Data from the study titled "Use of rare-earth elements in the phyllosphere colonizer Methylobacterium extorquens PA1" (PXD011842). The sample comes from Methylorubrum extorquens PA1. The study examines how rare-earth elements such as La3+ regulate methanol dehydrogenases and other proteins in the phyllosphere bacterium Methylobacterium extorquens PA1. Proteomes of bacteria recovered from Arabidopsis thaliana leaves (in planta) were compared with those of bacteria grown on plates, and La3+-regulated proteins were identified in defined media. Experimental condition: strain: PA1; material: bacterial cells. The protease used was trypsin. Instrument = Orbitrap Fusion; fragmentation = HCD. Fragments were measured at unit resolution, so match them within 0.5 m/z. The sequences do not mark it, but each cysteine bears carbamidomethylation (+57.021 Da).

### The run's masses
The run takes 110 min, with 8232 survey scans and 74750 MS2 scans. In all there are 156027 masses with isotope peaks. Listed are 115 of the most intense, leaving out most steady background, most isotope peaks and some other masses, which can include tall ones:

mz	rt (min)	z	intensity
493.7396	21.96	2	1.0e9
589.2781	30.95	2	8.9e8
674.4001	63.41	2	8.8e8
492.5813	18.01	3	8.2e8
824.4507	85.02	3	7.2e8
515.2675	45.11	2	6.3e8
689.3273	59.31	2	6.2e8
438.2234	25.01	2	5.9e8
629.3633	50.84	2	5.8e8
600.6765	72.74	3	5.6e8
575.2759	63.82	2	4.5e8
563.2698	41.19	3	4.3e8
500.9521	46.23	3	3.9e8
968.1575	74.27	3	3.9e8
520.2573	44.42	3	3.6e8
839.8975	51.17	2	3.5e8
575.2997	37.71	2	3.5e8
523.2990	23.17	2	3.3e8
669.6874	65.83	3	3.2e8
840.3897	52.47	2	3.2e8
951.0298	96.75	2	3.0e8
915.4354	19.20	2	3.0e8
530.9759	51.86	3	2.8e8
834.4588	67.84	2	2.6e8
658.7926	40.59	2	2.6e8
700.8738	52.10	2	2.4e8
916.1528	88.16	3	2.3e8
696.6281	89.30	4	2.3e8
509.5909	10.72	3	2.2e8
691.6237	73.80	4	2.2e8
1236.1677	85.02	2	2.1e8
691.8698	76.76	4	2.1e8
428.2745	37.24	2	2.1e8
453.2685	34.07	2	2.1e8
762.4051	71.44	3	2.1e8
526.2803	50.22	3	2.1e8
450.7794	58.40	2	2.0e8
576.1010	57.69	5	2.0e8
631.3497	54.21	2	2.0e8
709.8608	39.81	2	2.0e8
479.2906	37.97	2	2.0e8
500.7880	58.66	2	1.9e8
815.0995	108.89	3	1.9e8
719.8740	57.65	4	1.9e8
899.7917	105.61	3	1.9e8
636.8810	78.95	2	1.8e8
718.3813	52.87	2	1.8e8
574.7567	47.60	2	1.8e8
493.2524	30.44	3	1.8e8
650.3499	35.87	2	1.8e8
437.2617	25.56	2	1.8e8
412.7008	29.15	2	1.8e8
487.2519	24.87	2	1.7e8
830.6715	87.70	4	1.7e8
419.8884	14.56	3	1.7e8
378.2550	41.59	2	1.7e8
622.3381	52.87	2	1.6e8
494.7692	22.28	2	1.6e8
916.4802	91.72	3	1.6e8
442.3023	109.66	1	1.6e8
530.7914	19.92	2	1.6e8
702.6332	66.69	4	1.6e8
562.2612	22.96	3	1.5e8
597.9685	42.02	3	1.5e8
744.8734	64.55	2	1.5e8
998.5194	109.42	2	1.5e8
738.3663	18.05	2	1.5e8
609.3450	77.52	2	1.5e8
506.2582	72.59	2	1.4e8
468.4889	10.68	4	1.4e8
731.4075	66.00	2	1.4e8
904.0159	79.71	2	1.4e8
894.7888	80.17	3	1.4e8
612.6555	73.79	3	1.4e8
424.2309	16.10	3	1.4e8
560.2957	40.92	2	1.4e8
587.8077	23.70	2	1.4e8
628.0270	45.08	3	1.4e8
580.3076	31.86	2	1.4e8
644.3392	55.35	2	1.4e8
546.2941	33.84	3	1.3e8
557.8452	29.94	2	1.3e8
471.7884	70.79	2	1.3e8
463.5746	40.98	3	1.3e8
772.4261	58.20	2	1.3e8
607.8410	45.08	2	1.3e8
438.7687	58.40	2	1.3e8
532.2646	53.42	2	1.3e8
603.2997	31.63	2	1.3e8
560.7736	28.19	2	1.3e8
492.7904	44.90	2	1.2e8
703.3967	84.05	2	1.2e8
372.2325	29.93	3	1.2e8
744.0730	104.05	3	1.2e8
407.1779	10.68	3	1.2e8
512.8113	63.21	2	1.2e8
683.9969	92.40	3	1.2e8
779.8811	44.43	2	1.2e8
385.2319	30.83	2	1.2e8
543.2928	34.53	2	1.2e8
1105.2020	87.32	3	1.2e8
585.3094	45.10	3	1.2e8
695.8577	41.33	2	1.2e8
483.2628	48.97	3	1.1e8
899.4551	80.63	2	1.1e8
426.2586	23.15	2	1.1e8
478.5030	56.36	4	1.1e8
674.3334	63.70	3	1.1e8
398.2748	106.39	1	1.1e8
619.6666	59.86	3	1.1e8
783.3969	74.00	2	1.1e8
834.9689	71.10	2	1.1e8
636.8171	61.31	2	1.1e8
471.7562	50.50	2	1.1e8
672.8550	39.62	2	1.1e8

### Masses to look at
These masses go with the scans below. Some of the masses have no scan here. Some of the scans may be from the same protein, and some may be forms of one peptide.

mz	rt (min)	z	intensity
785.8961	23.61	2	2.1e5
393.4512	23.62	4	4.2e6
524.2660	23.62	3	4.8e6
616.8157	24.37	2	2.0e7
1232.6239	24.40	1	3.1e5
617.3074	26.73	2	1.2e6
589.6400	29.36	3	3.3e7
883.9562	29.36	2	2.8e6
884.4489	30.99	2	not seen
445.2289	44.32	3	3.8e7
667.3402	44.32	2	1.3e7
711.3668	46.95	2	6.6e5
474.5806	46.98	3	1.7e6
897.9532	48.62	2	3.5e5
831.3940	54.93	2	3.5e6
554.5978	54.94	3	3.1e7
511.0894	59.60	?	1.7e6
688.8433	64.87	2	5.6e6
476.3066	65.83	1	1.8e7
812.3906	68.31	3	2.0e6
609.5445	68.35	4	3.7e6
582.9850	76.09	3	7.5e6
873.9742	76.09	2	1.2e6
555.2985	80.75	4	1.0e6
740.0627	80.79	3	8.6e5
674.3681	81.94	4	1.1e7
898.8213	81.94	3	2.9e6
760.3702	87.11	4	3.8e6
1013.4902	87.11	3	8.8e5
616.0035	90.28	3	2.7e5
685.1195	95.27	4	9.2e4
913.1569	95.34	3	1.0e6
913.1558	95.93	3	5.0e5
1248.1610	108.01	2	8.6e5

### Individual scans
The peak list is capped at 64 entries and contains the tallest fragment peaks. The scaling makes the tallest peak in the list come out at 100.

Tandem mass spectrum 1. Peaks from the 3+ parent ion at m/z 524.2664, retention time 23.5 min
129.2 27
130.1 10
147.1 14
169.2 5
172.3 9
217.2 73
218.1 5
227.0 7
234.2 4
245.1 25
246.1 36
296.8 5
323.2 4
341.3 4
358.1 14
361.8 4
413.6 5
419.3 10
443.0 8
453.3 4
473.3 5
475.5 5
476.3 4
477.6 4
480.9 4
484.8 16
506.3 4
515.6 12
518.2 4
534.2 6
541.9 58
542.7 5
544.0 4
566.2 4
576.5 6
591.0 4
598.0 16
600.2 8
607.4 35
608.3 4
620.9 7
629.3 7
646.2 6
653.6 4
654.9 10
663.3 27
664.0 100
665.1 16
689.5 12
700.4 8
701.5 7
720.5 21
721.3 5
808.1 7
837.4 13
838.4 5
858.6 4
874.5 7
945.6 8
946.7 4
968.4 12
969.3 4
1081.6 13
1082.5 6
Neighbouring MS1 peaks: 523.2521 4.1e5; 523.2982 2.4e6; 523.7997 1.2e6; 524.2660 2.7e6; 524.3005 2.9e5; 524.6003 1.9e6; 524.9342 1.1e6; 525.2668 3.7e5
Peptide call: MLLMHANNREDVK (confidence 99%)
Ions assigned:
y1: 147.1
a2: 217.2
b2-18: 227.0
b2: 245.1
y2: 246.1
b3: 358.1
y9^2: 541.9
y10^2: 607.4
y5-17: 629.3
y5: 646.2
b11^2: 663.3
y11^2: 664.0
y12^2: 720.5
y7: 874.5
y8: 945.6
y8 M+1: 946.7
b9: 1081.6

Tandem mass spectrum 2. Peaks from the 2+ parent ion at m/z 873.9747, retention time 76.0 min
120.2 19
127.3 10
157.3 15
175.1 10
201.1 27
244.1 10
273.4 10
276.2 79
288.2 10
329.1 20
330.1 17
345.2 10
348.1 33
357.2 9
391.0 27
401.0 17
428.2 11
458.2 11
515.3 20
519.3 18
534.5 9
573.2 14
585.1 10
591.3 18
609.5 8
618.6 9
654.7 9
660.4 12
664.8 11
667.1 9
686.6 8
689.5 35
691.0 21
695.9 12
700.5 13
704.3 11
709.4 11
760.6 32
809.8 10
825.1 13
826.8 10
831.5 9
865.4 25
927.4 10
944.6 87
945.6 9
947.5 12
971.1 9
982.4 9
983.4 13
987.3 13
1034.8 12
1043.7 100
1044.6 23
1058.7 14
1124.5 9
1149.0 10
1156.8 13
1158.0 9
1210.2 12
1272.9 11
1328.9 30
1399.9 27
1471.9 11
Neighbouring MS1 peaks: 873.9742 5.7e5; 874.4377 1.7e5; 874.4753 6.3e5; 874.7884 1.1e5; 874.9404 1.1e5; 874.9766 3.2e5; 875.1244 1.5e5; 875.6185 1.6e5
Peptide call: EAFAGDIVALAGLKDTR (confidence 99%)
Ions assigned:
immonium F: 120.2
y1-18: 157.3
y1: 175.1
b2: 201.1
y2: 276.2
b3: 348.1
b5-18: 458.2
y4: 519.3
b6-18: 573.2
b6: 591.3
y6: 689.5
y14^2: 700.5
b7: 704.3
y7: 760.6
y16^2: 809.8
parent-18^2: 865.4
y9: 944.6
y9 M+1: 945.6
y10: 1043.7
y10 M+1: 1044.6
b11: 1058.7
y11: 1156.8
y11 M+1: 1158.0
y13: 1328.9
y14: 1399.9
b15: 1471.9

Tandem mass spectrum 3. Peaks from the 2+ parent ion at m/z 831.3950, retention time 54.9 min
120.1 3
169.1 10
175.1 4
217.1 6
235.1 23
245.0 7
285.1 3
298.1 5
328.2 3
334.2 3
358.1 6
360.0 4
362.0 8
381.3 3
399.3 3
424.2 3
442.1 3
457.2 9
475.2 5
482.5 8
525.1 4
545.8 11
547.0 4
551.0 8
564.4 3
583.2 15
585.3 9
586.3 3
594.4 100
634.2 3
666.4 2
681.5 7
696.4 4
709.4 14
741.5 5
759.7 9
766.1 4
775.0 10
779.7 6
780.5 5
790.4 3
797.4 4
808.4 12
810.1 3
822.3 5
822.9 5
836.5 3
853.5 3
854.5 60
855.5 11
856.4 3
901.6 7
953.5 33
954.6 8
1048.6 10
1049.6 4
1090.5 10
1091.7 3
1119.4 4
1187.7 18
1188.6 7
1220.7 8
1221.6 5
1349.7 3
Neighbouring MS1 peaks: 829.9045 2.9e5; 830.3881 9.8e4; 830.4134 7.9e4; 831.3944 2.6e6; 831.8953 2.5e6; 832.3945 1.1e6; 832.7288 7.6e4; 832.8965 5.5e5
Peptide call: IMDDPHVGTITFCR (confidence 99%)
Ions assigned:
immonium F: 120.1
y1: 175.1
a2: 217.1
b2: 245.0
b3: 360.0
b4-18: 457.2
b4: 475.2
y3: 482.5
y9^2: 545.8
y4: 583.2
y10-18^2: 585.3
y10^2: 594.4
y5: 696.4
b6: 709.4
y13^2: 775.0
b7-18: 790.4
y6: 797.4
b7: 808.4
y7-18: 836.5
y7: 854.5
y7 M+1: 855.5
y8: 953.5
y8 M+1: 954.6
y9: 1090.5
y10: 1187.7
y10 M+1: 1188.6

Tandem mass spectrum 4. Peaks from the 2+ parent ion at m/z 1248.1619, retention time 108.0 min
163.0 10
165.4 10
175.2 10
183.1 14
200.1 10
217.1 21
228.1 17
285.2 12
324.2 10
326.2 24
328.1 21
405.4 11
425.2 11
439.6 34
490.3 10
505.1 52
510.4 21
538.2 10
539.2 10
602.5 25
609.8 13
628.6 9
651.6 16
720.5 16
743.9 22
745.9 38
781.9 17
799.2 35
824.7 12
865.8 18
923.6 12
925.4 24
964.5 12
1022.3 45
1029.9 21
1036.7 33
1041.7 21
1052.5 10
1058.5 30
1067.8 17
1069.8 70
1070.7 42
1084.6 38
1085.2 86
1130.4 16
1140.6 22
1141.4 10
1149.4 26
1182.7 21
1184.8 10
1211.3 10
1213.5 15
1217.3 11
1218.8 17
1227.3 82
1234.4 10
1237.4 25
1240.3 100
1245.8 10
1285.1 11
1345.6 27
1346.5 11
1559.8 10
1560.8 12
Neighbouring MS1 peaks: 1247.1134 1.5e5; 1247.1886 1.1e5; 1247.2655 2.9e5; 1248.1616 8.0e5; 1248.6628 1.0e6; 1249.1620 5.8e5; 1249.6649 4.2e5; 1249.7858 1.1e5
Peptide call: [Carbamyl]-GVQPLLDAVVDYLPSPADRGEIK (confidence 35%)
Ions assigned:
b2: 200.1
b3: 328.1
b4: 425.2
a5: 510.4
b5: 538.2
y5: 602.5
b6: 651.6
y16^2: 865.8
y10-17: 1052.5
y10: 1069.8
y10 M+1: 1070.7
y20^2: 1084.6
y11: 1182.7
y12: 1345.6
y12 M+1: 1346.5
y14: 1559.8
y14 M+1: 1560.8

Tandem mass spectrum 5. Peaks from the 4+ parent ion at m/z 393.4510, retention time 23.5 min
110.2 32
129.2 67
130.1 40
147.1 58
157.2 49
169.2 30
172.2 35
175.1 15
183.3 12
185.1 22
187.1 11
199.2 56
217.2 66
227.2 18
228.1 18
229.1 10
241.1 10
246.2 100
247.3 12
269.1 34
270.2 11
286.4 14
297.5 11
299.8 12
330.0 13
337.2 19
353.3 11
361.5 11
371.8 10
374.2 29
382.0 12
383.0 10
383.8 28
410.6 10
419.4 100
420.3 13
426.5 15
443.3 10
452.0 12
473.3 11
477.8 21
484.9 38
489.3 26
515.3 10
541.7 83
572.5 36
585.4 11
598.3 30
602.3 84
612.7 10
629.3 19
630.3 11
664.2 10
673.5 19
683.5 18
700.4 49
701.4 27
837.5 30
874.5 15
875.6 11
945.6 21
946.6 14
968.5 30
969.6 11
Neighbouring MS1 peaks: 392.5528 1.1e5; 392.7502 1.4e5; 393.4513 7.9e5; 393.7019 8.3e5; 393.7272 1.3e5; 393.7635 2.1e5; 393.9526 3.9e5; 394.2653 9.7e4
The same neutral mass as scan 1, in a different charge state and at about the same time. Recurring here: scan 1's y1, y2, y7, y8 and y11^2.
Peptide call: MLLMHANNREDVK (confidence 99%)
Ions assigned:
immonium H: 110.2
y1-18: 129.2
y1: 147.1
a2: 217.2
y2: 246.2
y8^2 or y4-17: 473.3
b4: 489.3
y9^2 or b9^2: 541.7
y5-17: 629.3
y11^2: 664.2
y7: 874.5
y7 M+1: 875.6
y8: 945.6
y8 M+1: 946.6

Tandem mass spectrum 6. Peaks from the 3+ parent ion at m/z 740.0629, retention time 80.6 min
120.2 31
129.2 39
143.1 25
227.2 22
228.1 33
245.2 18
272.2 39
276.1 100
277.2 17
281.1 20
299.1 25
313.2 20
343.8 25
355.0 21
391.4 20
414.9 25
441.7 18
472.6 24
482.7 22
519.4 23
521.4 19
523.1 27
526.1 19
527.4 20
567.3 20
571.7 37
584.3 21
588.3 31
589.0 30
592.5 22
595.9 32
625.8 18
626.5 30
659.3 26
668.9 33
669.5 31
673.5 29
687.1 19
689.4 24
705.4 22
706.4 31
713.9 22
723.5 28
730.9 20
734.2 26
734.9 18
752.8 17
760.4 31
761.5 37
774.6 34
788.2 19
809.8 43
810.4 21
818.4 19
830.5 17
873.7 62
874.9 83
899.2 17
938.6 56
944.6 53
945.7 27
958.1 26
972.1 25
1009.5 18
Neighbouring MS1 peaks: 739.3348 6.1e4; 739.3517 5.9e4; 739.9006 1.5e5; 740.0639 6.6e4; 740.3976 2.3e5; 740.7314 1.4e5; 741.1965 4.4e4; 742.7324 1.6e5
Relative to scan 2, this peptide measures about 471.23 Da heavier. The peaks in common include scan 2's y2, y4, y6, y7, y9 and y16^2.
Peptide call: EDVKEAFAGDIVALAGLKDTR (confidence 99%)
Ions assigned:
immonium F: 120.2
b2-18: 227.2
b2: 245.2
y2: 276.1
y3: 391.4
y4: 519.4
b5-17: 584.3
b11^2: 588.3
b13^2: 673.5
y6: 689.4
parent-18^3: 734.2
y7: 760.4
y16^2: 809.8
y8 or y17^2: 873.7
y9: 944.6
y9 M+1: 945.7
b19^2: 972.1

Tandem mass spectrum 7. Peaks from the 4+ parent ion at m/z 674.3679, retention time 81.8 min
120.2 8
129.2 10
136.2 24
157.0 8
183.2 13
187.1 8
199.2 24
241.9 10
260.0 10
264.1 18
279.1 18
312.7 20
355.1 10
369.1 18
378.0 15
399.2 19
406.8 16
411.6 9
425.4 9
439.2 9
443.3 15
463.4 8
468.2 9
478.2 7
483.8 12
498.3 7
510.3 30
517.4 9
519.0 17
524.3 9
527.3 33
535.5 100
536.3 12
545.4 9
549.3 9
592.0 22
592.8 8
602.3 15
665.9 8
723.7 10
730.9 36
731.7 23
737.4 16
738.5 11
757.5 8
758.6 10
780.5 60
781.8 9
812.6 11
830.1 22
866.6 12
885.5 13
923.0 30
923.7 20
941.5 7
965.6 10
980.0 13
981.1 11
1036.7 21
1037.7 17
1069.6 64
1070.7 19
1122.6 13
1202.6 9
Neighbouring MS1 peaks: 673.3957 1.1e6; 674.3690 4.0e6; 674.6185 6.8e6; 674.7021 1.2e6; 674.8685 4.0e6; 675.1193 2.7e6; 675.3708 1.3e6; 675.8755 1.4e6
Peptide call: NKGVQPLLDAVVDYLPSPADRGEIK (confidence 99%)
Ions assigned:
immonium Y: 136.2
b5^2: 264.1
b6^2: 312.7
b4: 399.2
y8^2 or y12-18^3: 443.3
b10^2: 519.0
b5: 527.3
y10^2: 535.5
y11^2: 592.0
y5: 602.3
y20^3: 723.7
y13^2: 730.9
b7: 737.4
y14^2: 780.5
y15^2: 830.1
y8: 885.5
y17^2: 923.0
b9: 965.6
y18^2: 980.0
y10: 1069.6
y10 M+1: 1070.7

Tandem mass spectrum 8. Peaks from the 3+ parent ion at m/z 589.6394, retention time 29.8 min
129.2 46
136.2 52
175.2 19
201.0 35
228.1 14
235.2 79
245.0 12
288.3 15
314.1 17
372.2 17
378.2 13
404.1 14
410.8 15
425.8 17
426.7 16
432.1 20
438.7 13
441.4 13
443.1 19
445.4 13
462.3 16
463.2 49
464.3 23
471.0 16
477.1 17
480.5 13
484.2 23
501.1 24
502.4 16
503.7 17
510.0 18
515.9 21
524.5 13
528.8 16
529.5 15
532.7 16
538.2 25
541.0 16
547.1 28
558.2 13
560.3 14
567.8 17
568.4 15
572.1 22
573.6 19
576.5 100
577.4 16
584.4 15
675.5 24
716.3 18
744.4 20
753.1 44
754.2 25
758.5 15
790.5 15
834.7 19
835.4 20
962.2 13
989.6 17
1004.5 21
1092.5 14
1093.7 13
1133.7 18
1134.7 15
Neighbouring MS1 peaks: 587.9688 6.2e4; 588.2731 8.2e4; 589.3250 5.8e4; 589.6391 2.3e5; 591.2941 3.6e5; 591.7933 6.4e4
Peptide call: VYSGKVESGANVINSSR (confidence 99%)
Ions assigned:
immonium Y: 136.2
y1: 175.2
a2: 235.2
b8^2: 425.8
b9-18^2 or y4-18: 445.4
y4: 463.2
b11^2: 547.1
y11^2: 567.8
y5: 576.5
y5 M+1: 577.4
y6: 675.5
y15^2: 753.1
y16^2: 834.7
y10: 1004.5
b11: 1092.5
y11: 1133.7
y11 M+1: 1134.7

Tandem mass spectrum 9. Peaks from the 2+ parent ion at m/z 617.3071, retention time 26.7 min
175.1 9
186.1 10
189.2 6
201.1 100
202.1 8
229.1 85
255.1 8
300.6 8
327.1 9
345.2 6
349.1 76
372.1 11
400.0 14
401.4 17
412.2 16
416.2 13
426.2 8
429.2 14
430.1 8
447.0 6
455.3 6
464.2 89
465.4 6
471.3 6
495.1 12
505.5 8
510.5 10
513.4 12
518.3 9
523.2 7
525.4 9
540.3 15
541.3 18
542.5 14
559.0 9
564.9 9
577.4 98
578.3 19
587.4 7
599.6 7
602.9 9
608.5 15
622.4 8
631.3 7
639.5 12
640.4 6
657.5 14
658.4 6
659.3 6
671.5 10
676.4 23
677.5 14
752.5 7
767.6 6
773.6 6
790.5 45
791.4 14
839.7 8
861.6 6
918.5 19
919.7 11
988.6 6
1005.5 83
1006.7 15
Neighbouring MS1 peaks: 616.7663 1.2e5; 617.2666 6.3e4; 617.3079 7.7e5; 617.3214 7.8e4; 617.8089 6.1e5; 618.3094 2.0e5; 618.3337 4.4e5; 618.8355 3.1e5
Peptide call: VESGANVIN[Deamidated]SSR (confidence 98%)
Ions assigned:
y1: 175.1
a2: 201.1
b2: 229.1
a4: 345.2
y3: 349.1
a5: 416.2
b5-18: 426.2
y4: 464.2
b6-18: 540.3
b6-17: 541.3
y5: 577.4
y5 M+1: 578.3
parent-18^2: 608.5
b7: 657.5
y6: 676.4
b8-18: 752.5
y7: 790.5
y7 M+1: 791.4
y9: 918.5
y10-17: 988.6
y10: 1005.5
y10 M+1: 1006.7

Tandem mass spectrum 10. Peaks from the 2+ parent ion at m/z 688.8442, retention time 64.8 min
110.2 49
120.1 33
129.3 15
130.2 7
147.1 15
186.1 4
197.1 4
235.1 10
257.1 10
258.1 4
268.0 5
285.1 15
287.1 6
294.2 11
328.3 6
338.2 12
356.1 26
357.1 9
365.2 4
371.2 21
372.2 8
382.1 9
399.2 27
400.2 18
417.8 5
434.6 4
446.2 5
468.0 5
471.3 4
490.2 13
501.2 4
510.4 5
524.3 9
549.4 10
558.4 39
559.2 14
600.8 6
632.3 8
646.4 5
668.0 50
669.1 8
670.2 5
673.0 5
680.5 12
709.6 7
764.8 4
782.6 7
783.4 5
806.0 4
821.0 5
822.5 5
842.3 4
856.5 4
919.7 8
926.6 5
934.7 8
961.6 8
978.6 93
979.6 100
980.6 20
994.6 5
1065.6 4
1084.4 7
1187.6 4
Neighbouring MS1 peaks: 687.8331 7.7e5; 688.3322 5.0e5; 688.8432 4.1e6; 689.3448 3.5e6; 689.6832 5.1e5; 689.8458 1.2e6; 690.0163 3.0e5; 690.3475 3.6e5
Peptide call: [Carbamyl]-AFHPVLCGSAFK (confidence 75%)
Ions assigned:
immonium H: 110.2
immonium F: 120.1
y1-18: 129.3
y1: 147.1
y2: 294.2
y3: 365.2
a3: 371.2
b3: 399.2
y9^2: 490.2
y10-18^2: 549.4
y10^2: 558.4
y9-17: 961.6
y9: 978.6
b9-18: 994.6
b10-18: 1065.6

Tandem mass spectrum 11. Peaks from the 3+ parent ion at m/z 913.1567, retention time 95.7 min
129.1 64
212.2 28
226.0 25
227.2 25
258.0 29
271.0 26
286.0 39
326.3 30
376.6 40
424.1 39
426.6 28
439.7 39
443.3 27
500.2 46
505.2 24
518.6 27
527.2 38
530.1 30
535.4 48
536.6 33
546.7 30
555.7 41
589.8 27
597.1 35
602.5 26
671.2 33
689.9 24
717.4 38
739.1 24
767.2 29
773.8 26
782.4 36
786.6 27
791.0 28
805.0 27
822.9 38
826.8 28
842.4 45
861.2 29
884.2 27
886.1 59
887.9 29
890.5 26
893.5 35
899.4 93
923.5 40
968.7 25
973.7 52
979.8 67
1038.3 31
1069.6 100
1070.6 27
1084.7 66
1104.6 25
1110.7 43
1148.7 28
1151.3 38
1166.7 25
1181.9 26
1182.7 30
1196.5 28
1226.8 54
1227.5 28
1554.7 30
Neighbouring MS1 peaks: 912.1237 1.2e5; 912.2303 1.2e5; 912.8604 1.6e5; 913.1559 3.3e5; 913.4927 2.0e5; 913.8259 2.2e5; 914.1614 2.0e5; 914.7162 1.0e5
Relative to scan 7, the neutral mass is about 43.01 Da heavier. Shared peaks include scan 7's y5, y10, y10^2 and y18^2.
Peptide call: [Carbamyl]-NKGVQPLLDAVVDYLPSPADRGEIK (confidence 60%); alternatively NK[Carbamyl]GVQPLLDAVVDYLPSPADRGEIK (confidence 20%)
The site of the modification is ambiguous.
Ions assigned, taking the likeliest candidate:
y1-18: 129.1
a2: 258.0
b2 or b5^2: 286.0
y8^2 or y12-18^3: 443.3
b9^2: 505.2
y10^2: 535.4
b11^2: 589.8
y5: 602.5
y6: 717.4
b23^3 or b15-17^2: 826.8
y24^3: 861.2
b8: 893.5
y18^2: 979.8
y10: 1069.6
y10 M+1: 1070.6
y20^2: 1084.7
y21^2: 1148.7
y11: 1182.7
y23^2: 1226.8

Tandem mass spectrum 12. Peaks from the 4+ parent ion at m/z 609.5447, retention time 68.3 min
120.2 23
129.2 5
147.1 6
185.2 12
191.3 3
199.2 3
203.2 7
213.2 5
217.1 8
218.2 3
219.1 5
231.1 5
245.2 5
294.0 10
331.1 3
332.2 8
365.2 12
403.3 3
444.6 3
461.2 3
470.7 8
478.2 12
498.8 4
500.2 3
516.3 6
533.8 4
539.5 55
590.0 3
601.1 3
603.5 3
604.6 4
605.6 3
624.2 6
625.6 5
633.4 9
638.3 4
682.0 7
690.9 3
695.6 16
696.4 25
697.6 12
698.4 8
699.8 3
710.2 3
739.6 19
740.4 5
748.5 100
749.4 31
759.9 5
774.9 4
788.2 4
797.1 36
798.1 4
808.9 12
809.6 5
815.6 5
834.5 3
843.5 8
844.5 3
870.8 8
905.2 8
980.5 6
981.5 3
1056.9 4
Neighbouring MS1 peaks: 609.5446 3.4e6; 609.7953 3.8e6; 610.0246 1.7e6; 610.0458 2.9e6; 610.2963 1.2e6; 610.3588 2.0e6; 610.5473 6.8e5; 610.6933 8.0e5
Peptide call: TEEEVVRHPTDSDPFSMLAFK (confidence 99%)
Ions assigned:
immonium F: 120.2
y1: 147.1
a2: 203.2
b2-18: 213.2
b2: 231.1
y2: 294.0
a3: 332.2
y3: 365.2
y8^2: 470.7
y4: 478.2
b9^2: 539.5
b10^2: 590.0
b12^2: 690.9
y6: 696.4
y6 M+1: 697.6
b13-18^2: 739.6
b13^2: 748.5
y14^2 or b14^2: 797.1
y7 or b7: 843.5
b8: 980.5
b8 M+1: 981.5

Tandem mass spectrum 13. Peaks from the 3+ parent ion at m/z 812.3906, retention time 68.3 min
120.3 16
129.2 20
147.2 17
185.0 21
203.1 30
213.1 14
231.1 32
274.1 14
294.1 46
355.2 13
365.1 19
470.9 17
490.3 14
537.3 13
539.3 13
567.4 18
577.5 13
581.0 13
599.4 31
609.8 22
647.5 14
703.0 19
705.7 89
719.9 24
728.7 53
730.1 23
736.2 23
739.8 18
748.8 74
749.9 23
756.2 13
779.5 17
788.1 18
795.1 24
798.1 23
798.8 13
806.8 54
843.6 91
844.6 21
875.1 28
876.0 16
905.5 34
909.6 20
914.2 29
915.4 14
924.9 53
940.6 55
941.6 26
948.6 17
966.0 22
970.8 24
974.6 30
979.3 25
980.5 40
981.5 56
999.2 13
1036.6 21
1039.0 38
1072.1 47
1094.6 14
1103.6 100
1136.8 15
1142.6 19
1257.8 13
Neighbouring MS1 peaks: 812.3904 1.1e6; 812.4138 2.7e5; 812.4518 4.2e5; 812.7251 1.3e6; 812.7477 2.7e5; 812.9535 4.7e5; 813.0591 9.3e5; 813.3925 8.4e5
Same neutral mass as scan 12, in a different charge state and at about the same time. Shared peaks include scan 12's b2, b8, b9^2, y1, y2, y3 and y8^2.
Peptide call: TEEEVVRHPTDSDPFSMLAFK (confidence 99%)
Ions assigned:
immonium F: 120.3
y1-18: 129.2
y1: 147.2
a2: 203.1
b2-18: 213.1
b2: 231.1
y2: 294.1
y3: 365.1
y8^2: 470.9
b9^2: 539.3
b10-18^2 or b15^3: 581.0
b11^2: 647.5
y13^2: 728.7
b14-18^2 or y14-18^2: 788.1
parent-18^3: 806.8
y7: 843.6
y7 M+1: 844.6
y15^2: 875.1
b16^2: 914.2
y16^2: 924.9
y8: 940.6
y8 M+1: 941.6
b8: 980.5
y18^2: 1039.0
y10: 1142.6
y11: 1257.8

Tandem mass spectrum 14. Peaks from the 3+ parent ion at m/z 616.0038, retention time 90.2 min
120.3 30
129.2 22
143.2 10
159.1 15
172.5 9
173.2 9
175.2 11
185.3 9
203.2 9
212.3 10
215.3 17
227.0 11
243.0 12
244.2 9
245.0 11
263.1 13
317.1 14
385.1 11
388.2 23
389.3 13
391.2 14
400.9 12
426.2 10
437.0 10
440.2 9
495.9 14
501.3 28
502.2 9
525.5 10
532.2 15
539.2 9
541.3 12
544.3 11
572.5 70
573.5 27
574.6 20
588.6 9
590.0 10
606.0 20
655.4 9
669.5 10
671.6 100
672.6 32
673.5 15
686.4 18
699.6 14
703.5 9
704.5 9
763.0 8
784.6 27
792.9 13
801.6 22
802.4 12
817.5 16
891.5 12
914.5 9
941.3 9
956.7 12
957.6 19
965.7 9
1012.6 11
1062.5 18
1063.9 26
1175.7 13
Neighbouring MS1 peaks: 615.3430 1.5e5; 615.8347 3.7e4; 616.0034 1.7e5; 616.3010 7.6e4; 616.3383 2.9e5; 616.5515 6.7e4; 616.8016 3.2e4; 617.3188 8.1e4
Against scan 6, the neutral mass is about 372.18 Da lighter. The peaks in common include scan 6's b2. Moved by the same mass: that scan's y6 to 317.1 (y3 here), y7 to 388.2 (y4 here), y9 to 572.5 (y6 here).
Peptide call: EDVKEAFAGDIVALAGLK (confidence 99%)
Ions assigned:
immonium F: 120.3
y1-18: 129.2
b2-18: 227.0
b2: 245.0
y3: 317.1
y4: 388.2
y5: 501.3
y5 M+1: 502.2
b10^2: 532.2
y6: 572.5
y6 M+1: 573.5
b6-17: 655.4
y7: 671.6
y7 M+1: 672.6
y8: 784.6
y16^2 or b7-18: 801.6
y10: 956.7
b10: 1062.5
b11: 1175.7

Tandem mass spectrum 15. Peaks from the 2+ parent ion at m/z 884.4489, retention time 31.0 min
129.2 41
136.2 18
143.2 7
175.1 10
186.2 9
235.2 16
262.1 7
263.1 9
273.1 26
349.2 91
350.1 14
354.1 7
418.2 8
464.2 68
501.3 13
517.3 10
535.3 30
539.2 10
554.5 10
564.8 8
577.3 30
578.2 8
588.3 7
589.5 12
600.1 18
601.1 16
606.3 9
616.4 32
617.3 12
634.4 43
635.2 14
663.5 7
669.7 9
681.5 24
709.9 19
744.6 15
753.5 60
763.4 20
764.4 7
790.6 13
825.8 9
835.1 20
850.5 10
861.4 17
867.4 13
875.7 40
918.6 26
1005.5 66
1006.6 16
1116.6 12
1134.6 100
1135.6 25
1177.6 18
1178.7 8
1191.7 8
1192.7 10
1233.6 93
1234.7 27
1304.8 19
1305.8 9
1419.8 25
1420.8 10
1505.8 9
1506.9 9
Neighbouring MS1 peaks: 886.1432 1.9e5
Against scan 8, this peptide measures about 0.99 Da heavier. Shared peaks include scan 8's y1, y15^2 and y16^2.
Peptide call: VYSGKVESGANVIN[Deamidated]SSR (confidence 99%)
Ions assigned:
y1: 175.1
a2: 235.2
y2: 262.1
b2: 263.1
y3: 349.2
y4: 464.2
b5-18: 517.3
b5: 535.3
y5: 577.3
y5 M+1: 578.2
a6: 606.3
b6-18: 616.4
b6: 634.4
b6 M+1: 635.2
y13^2: 681.5
y14^2: 709.9
y15^2: 753.5
b7: 763.4
b7 M+1: 764.4
y7: 790.6
y16^2: 835.1
b8: 850.5
y8: 861.4
parent-18^2: 875.7
y9: 918.6
y10: 1005.5
y10 M+1: 1006.6
y11: 1134.6
y11 M+1: 1135.6
b12: 1191.7
y12: 1233.6
y12 M+1: 1234.7
b13: 1304.8
b13 M+1: 1305.8
b14: 1419.8
b14 M+1: 1420.8
y15: 1505.8
y15 M+1: 1506.9

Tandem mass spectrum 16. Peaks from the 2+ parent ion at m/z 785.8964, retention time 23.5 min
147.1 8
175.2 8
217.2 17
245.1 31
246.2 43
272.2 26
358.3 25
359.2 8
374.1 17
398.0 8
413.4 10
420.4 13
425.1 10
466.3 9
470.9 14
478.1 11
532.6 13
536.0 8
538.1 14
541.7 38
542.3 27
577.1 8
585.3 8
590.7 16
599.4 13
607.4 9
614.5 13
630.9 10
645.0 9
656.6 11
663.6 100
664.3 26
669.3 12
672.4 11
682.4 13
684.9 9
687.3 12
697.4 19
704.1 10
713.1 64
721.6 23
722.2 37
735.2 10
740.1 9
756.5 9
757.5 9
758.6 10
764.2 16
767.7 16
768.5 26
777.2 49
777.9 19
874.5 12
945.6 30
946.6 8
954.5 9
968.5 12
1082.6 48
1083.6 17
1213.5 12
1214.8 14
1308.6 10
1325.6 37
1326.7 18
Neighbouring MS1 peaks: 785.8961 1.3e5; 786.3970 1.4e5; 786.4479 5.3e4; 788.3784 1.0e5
The same neutral mass as scan 1, at another charge and at about the same time. Recurring here: that scan's b2, b3, b11^2, y1, y2, y7, y8 and y10^2.
Peptide call: MLLMHANNREDVK (confidence 99%)
Ions assigned:
y1: 147.1
a2: 217.2
b2: 245.1
y2: 246.2
b3: 358.3
b3 M+1: 359.2
y9^2 or b9^2: 541.7
y10^2: 607.4
b11^2: 663.6
b6: 697.4
b12^2: 713.1
parent-18^2: 777.2
y7: 874.5
y8: 945.6
y8 M+1: 946.6
y9: 1082.6
y9 M+1: 1083.6
y10: 1213.5
b11-17: 1308.6
b11: 1325.6
y11: 1326.7

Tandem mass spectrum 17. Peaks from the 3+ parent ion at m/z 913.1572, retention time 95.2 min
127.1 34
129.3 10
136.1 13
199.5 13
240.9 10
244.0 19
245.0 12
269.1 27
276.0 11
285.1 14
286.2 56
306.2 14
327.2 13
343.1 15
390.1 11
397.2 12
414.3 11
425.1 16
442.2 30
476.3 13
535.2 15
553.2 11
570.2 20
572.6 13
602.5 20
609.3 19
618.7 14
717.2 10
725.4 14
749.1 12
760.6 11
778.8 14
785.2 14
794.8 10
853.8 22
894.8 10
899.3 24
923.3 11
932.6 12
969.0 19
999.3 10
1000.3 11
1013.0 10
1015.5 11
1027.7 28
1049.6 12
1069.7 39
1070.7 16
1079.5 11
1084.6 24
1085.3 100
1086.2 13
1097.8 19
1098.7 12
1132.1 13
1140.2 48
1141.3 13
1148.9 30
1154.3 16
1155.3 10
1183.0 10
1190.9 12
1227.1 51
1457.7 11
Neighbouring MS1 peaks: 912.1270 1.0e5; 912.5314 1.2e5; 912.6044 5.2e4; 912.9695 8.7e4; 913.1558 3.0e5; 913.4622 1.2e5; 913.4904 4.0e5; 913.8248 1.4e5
Peptide call: NK[Carbamyl]GVQPLLDAVVDYLPSPADRGEIK (confidence 25%); alternatively [Carbamyl]-NKGVQPLLDAVVDYLPSPADRGEIK (confidence 10%)
The site of the modification is ambiguous.
Ions assigned, taking the likeliest candidate:
immonium Y: 136.1
b2-17: 269.1
b2: 286.2
b3: 343.1
a4: 414.3
b4: 442.2
b5-17: 553.2
b5: 570.2
y5: 602.5
y6: 717.2
b14^2: 778.8
y17^2: 923.3
y10: 1069.7
y10 M+1: 1070.7
b10: 1079.5
y20^2: 1084.6
y21^2: 1148.9
y23^2: 1227.1

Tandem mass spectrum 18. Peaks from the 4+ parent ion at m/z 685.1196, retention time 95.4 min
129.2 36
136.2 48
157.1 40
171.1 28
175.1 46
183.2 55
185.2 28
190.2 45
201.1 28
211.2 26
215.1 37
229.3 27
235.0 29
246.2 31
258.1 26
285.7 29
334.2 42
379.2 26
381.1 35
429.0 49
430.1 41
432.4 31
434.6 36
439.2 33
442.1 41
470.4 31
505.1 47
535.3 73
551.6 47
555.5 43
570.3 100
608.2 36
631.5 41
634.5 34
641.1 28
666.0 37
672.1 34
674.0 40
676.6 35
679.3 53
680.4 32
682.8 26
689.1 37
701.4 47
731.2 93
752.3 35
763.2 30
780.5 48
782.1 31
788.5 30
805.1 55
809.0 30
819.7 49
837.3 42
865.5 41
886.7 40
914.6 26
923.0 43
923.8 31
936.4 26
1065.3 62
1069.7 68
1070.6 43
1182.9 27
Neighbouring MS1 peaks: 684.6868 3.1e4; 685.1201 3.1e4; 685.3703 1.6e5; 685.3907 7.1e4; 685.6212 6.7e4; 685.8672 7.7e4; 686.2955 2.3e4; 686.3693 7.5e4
Against scan 7, the neutral mass is about 43.01 Da heavier. The peaks in common include scan 7's y10, y13^2 and y17^2. Shifted by that mass, divided by the ion's charge: that scan's b5 to 570.3, b5^2 to 285.7, b6^2 to 334.2.
Peptide call: [Carbamyl]-NKGVQPLLDAVVDYLPSPADRGEIK (confidence 70%); alternatively NK[Carbamyl]GVQPLLDAVVDYLPSPADRGEIK (confidence 10%)
The site of the modification is ambiguous.
Ions assigned, taking the likeliest candidate:
y1-18: 129.2
immonium Y: 136.2
a2: 258.1
b5^2: 285.7
b6^2: 334.2
b9^2: 505.1
b5: 570.3
y13^2: 731.2
b7 or y14^2: 780.5
y7: 788.5
y16^2: 865.5
y17^2: 923.0
y10: 1069.7
y10 M+1: 1070.6
y11: 1182.9

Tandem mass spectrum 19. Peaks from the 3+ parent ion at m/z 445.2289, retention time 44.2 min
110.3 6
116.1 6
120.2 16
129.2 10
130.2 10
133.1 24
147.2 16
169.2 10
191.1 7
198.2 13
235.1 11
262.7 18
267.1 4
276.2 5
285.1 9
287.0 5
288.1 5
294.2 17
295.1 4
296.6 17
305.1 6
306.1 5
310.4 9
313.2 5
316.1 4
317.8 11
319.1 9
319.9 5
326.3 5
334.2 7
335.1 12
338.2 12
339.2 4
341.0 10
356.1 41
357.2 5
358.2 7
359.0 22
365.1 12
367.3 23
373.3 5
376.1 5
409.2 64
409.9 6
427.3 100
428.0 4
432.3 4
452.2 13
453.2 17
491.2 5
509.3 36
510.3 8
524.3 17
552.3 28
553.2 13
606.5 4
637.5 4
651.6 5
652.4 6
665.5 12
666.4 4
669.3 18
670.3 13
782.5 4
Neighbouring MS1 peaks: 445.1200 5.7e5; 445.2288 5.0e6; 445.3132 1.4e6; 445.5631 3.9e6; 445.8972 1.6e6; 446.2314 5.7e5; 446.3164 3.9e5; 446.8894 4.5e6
Peptide call: AFHPVLCGSAFK (confidence 99%)
Ions assigned:
immonium F: 120.2
y1-18: 129.2
y1: 147.2
a2: 191.1
y2: 294.2
y6^2: 335.1
b3-18: 338.2
b3: 356.1
b3 M+1: 357.2
y3: 365.1
y4: 452.2
b4: 453.2
y5-18: 491.2
y5: 509.3
y5 M+1: 510.3
a5: 524.3
b5: 552.3
b5 M+1: 553.2
b6: 665.5
b6 M+1: 666.4
y6: 669.3

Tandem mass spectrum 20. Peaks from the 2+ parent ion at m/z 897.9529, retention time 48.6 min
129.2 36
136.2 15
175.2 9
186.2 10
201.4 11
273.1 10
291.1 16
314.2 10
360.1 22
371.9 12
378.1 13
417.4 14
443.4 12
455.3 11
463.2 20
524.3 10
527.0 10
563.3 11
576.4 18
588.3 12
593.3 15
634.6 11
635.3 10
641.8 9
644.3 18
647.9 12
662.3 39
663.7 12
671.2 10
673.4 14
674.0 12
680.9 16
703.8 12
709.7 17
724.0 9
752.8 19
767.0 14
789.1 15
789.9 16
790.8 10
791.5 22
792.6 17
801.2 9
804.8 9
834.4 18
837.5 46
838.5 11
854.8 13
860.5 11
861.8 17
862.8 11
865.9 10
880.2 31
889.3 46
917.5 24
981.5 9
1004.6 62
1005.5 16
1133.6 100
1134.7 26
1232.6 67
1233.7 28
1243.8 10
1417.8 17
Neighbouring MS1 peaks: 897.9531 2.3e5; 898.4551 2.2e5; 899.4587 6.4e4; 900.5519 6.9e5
Against scan 8, this peptide measures about 27.99 Da heavier. Shared peaks include that scan's y1, y4, y5, y10, y11 and y15^2.
Peptide call: [Formyl]-VYSGKVESGANVINSSR (confidence 85%)
Ions assigned:
immonium Y: 136.2
y1: 175.2
b2-18: 273.1
b2: 291.1
b3-18: 360.1
b3: 378.1
b4-18: 417.4
y4: 463.2
b5: 563.3
y5: 576.4
b6-18: 644.3
b6: 662.3
y13^2: 680.9
y14^2: 709.7
b14^2: 724.0
y15^2: 752.8
b7: 791.5
y8: 860.5
parent-18^2: 889.3
y9 or b9-18: 917.5
y10: 1004.6
y10 M+1: 1005.5
y11: 1133.6
y11 M+1: 1134.7
y12: 1232.6
y12 M+1: 1233.7
y14: 1417.8

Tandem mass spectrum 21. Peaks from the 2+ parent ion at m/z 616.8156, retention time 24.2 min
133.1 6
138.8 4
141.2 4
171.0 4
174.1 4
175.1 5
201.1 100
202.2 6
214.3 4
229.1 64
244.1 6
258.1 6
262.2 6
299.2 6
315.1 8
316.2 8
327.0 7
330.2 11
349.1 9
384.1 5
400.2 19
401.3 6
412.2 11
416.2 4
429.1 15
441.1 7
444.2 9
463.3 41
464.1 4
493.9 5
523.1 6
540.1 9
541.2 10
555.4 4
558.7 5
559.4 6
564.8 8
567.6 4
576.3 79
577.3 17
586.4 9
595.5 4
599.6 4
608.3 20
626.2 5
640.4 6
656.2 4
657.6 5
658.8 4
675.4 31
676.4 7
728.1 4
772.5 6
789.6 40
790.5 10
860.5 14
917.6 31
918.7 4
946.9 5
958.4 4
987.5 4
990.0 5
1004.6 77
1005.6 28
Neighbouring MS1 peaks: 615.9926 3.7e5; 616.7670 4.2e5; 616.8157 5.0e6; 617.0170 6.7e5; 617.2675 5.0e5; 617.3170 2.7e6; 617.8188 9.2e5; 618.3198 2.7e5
Against scan 9, the neutral mass is about 0.98 Da lighter. Recurring here: scan 9's b2, y1 and y3.
Peptide call: VESGANVINSSR (confidence 99%)
Ions assigned:
y1: 175.1
a2: 201.1
b2: 229.1
y2-18: 244.1
y2: 262.2
b3: 316.2
y3: 349.1
a5: 416.2
b5: 444.2
y4: 463.3
y4 M+1: 464.1
b6-17: 541.2
y5: 576.3
y5 M+1: 577.3
b7-17: 640.4
y6: 675.4
y6 M+1: 676.4
y7-17: 772.5
y7: 789.6
y7 M+1: 790.5
y8: 860.5
y9: 917.6
y9 M+1: 918.7
y10-17: 987.5
y10: 1004.6
y10 M+1: 1005.6

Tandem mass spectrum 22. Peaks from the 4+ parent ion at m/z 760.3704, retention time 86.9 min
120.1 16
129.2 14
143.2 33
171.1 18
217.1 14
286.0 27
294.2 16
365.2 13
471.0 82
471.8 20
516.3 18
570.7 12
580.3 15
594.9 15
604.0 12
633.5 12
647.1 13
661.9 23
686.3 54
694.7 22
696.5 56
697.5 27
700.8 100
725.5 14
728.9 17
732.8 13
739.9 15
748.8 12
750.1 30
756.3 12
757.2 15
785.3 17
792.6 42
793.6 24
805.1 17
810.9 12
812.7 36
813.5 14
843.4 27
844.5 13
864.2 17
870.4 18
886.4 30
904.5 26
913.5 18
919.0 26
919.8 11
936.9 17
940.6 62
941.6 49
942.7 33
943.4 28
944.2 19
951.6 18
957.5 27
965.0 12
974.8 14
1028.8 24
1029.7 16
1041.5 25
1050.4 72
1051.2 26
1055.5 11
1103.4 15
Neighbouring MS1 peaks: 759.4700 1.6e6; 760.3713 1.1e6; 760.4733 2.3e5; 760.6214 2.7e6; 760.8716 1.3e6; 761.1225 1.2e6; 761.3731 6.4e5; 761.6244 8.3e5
Against scan 13, this peptide measures about 603.30 Da heavier. The peaks in common include that scan's y2, y3, y7, y8 and y8^2.
Peptide call: GLDFK[Carbamyl]TEEEVVRHPTDSDPFSMLAFK (confidence 85%)
Ions assigned:
immonium F: 120.1
y1-18: 129.2
a2: 143.2
b2: 171.1
b3: 286.0
y2: 294.2
y3: 365.2
y8^2: 471.0
b15^3: 594.9
y6: 696.5
y6 M+1: 697.5
b18^3: 700.8
parent-18^4: 756.3
b13^2: 792.6
y21^3: 812.7
y7: 843.4
y7 M+1: 844.5
y8: 940.6
b25^3 or y17-18^2: 965.0
b18^2: 1050.4
y9: 1055.5
y19^2: 1103.4

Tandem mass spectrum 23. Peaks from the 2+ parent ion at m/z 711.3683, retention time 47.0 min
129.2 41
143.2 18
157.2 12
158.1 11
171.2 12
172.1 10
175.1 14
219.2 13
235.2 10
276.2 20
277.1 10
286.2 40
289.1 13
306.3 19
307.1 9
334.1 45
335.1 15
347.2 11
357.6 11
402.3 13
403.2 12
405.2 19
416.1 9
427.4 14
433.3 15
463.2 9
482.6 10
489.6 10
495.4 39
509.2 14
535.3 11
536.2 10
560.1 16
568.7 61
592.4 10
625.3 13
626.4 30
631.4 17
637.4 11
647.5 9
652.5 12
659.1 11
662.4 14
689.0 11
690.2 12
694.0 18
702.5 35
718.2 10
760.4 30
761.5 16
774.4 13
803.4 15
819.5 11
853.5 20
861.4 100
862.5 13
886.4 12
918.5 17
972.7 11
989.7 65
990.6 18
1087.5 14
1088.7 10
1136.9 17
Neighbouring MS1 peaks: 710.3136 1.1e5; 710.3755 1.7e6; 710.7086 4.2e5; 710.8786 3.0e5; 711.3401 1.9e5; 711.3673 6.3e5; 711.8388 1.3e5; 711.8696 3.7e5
Peptide call: GLDFKTEEEVVR (confidence 99%)
Ions assigned:
a2: 143.2
y1-18: 157.2
b2: 171.2
y1: 175.1
b3: 286.2
a4: 405.2
b4: 433.3
y8^2: 495.4
y9^2: 568.7
y10^2: 626.4
y5: 631.4
b6: 662.4
parent-18^2: 702.5
y6: 760.4
y6 M+1: 761.5
b7-17: 774.4
y7: 861.4
y7 M+1: 862.5
y8: 989.7
y8 M+1: 990.6

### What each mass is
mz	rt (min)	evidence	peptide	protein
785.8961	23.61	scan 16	MLLMHANNREDVK	fusA
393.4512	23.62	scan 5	MLLMHANNREDVK	fusA
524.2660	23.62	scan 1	MLLMHANNREDVK	fusA
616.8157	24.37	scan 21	VESGANVINSSR	fusA
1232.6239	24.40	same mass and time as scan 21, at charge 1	VESGANVINSSR	fusA
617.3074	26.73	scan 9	VESGANVIN[Deamidated]SSR	fusA
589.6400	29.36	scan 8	VYSGKVESGANVINSSR	fusA
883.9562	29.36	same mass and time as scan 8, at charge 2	VYSGKVESGANVINSSR	fusA
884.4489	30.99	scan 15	VYSGKVESGANVIN[Deamidated]SSR	fusA
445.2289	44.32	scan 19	AFHPVLCGSAFK	fusA
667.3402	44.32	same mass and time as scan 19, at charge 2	AFHPVLCGSAFK	fusA
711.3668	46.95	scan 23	GLDFKTEEEVVR	fusA
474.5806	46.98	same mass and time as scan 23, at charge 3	GLDFKTEEEVVR	fusA
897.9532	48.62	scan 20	[Formyl]-VYSGKVESGANVINSSR	fusA
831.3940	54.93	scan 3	IMDDPHVGTITFCR	fusA
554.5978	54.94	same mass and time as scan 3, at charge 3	IMDDPHVGTITFCR	fusA
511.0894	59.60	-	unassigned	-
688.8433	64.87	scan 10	[Carbamyl]-AFHPVLCGSAFK (uncertain)	fusA, if the peptide is right
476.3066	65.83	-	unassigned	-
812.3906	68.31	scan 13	TEEEVVRHPTDSDPFSMLAFK	fusA
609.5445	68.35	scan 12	TEEEVVRHPTDSDPFSMLAFK	fusA
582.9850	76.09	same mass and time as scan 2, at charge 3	EAFAGDIVALAGLKDTR	fusA
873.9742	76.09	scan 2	EAFAGDIVALAGLKDTR	fusA
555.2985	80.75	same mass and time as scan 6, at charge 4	EDVKEAFAGDIVALAGLKDTR	fusA
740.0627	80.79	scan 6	EDVKEAFAGDIVALAGLKDTR	fusA
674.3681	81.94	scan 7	NKGVQPLLDAVVDYLPSPADRGEIK	fusA
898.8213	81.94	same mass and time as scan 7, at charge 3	NKGVQPLLDAVVDYLPSPADRGEIK	fusA
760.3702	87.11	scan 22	GLDFK[Carbamyl]TEEEVVRHPTDSDPFSMLAFK	fusA
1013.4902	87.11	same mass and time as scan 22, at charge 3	GLDFK[Carbamyl]TEEEVVRHPTDSDPFSMLAFK	fusA
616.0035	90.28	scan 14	EDVKEAFAGDIVALAGLK	fusA
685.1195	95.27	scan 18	[Carbamyl]-NKGVQPLLDAVVDYLPSPADRGEIK (uncertain)	fusA, if the peptide is right
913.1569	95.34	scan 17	NK[Carbamyl]GVQPLLDAVVDYLPSPADRGEIK (only a guess)	fusA, if the peptide is right
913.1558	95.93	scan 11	[Carbamyl]-NKGVQPLLDAVVDYLPSPADRGEIK (uncertain)	fusA, if the peptide is right
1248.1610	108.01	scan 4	[Carbamyl]-GVQPLLDAVVDYLPSPADRGEIK (only a guess)	fusA, if the peptide is right

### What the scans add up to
- Scans 1, 2, 3, 5, 6, 7, 8, 9, 12, 13, 14, 15, 16, 19, 20, 21, 22 and 23: 12 peptides of Elongation factor G (fusA, A9W4P8, Methylorubrum extorquens). These scans cover residues 253-346 and 355-384 of its 691 residues. Scans 4, 10, 11, 17 and 18 may belong here too.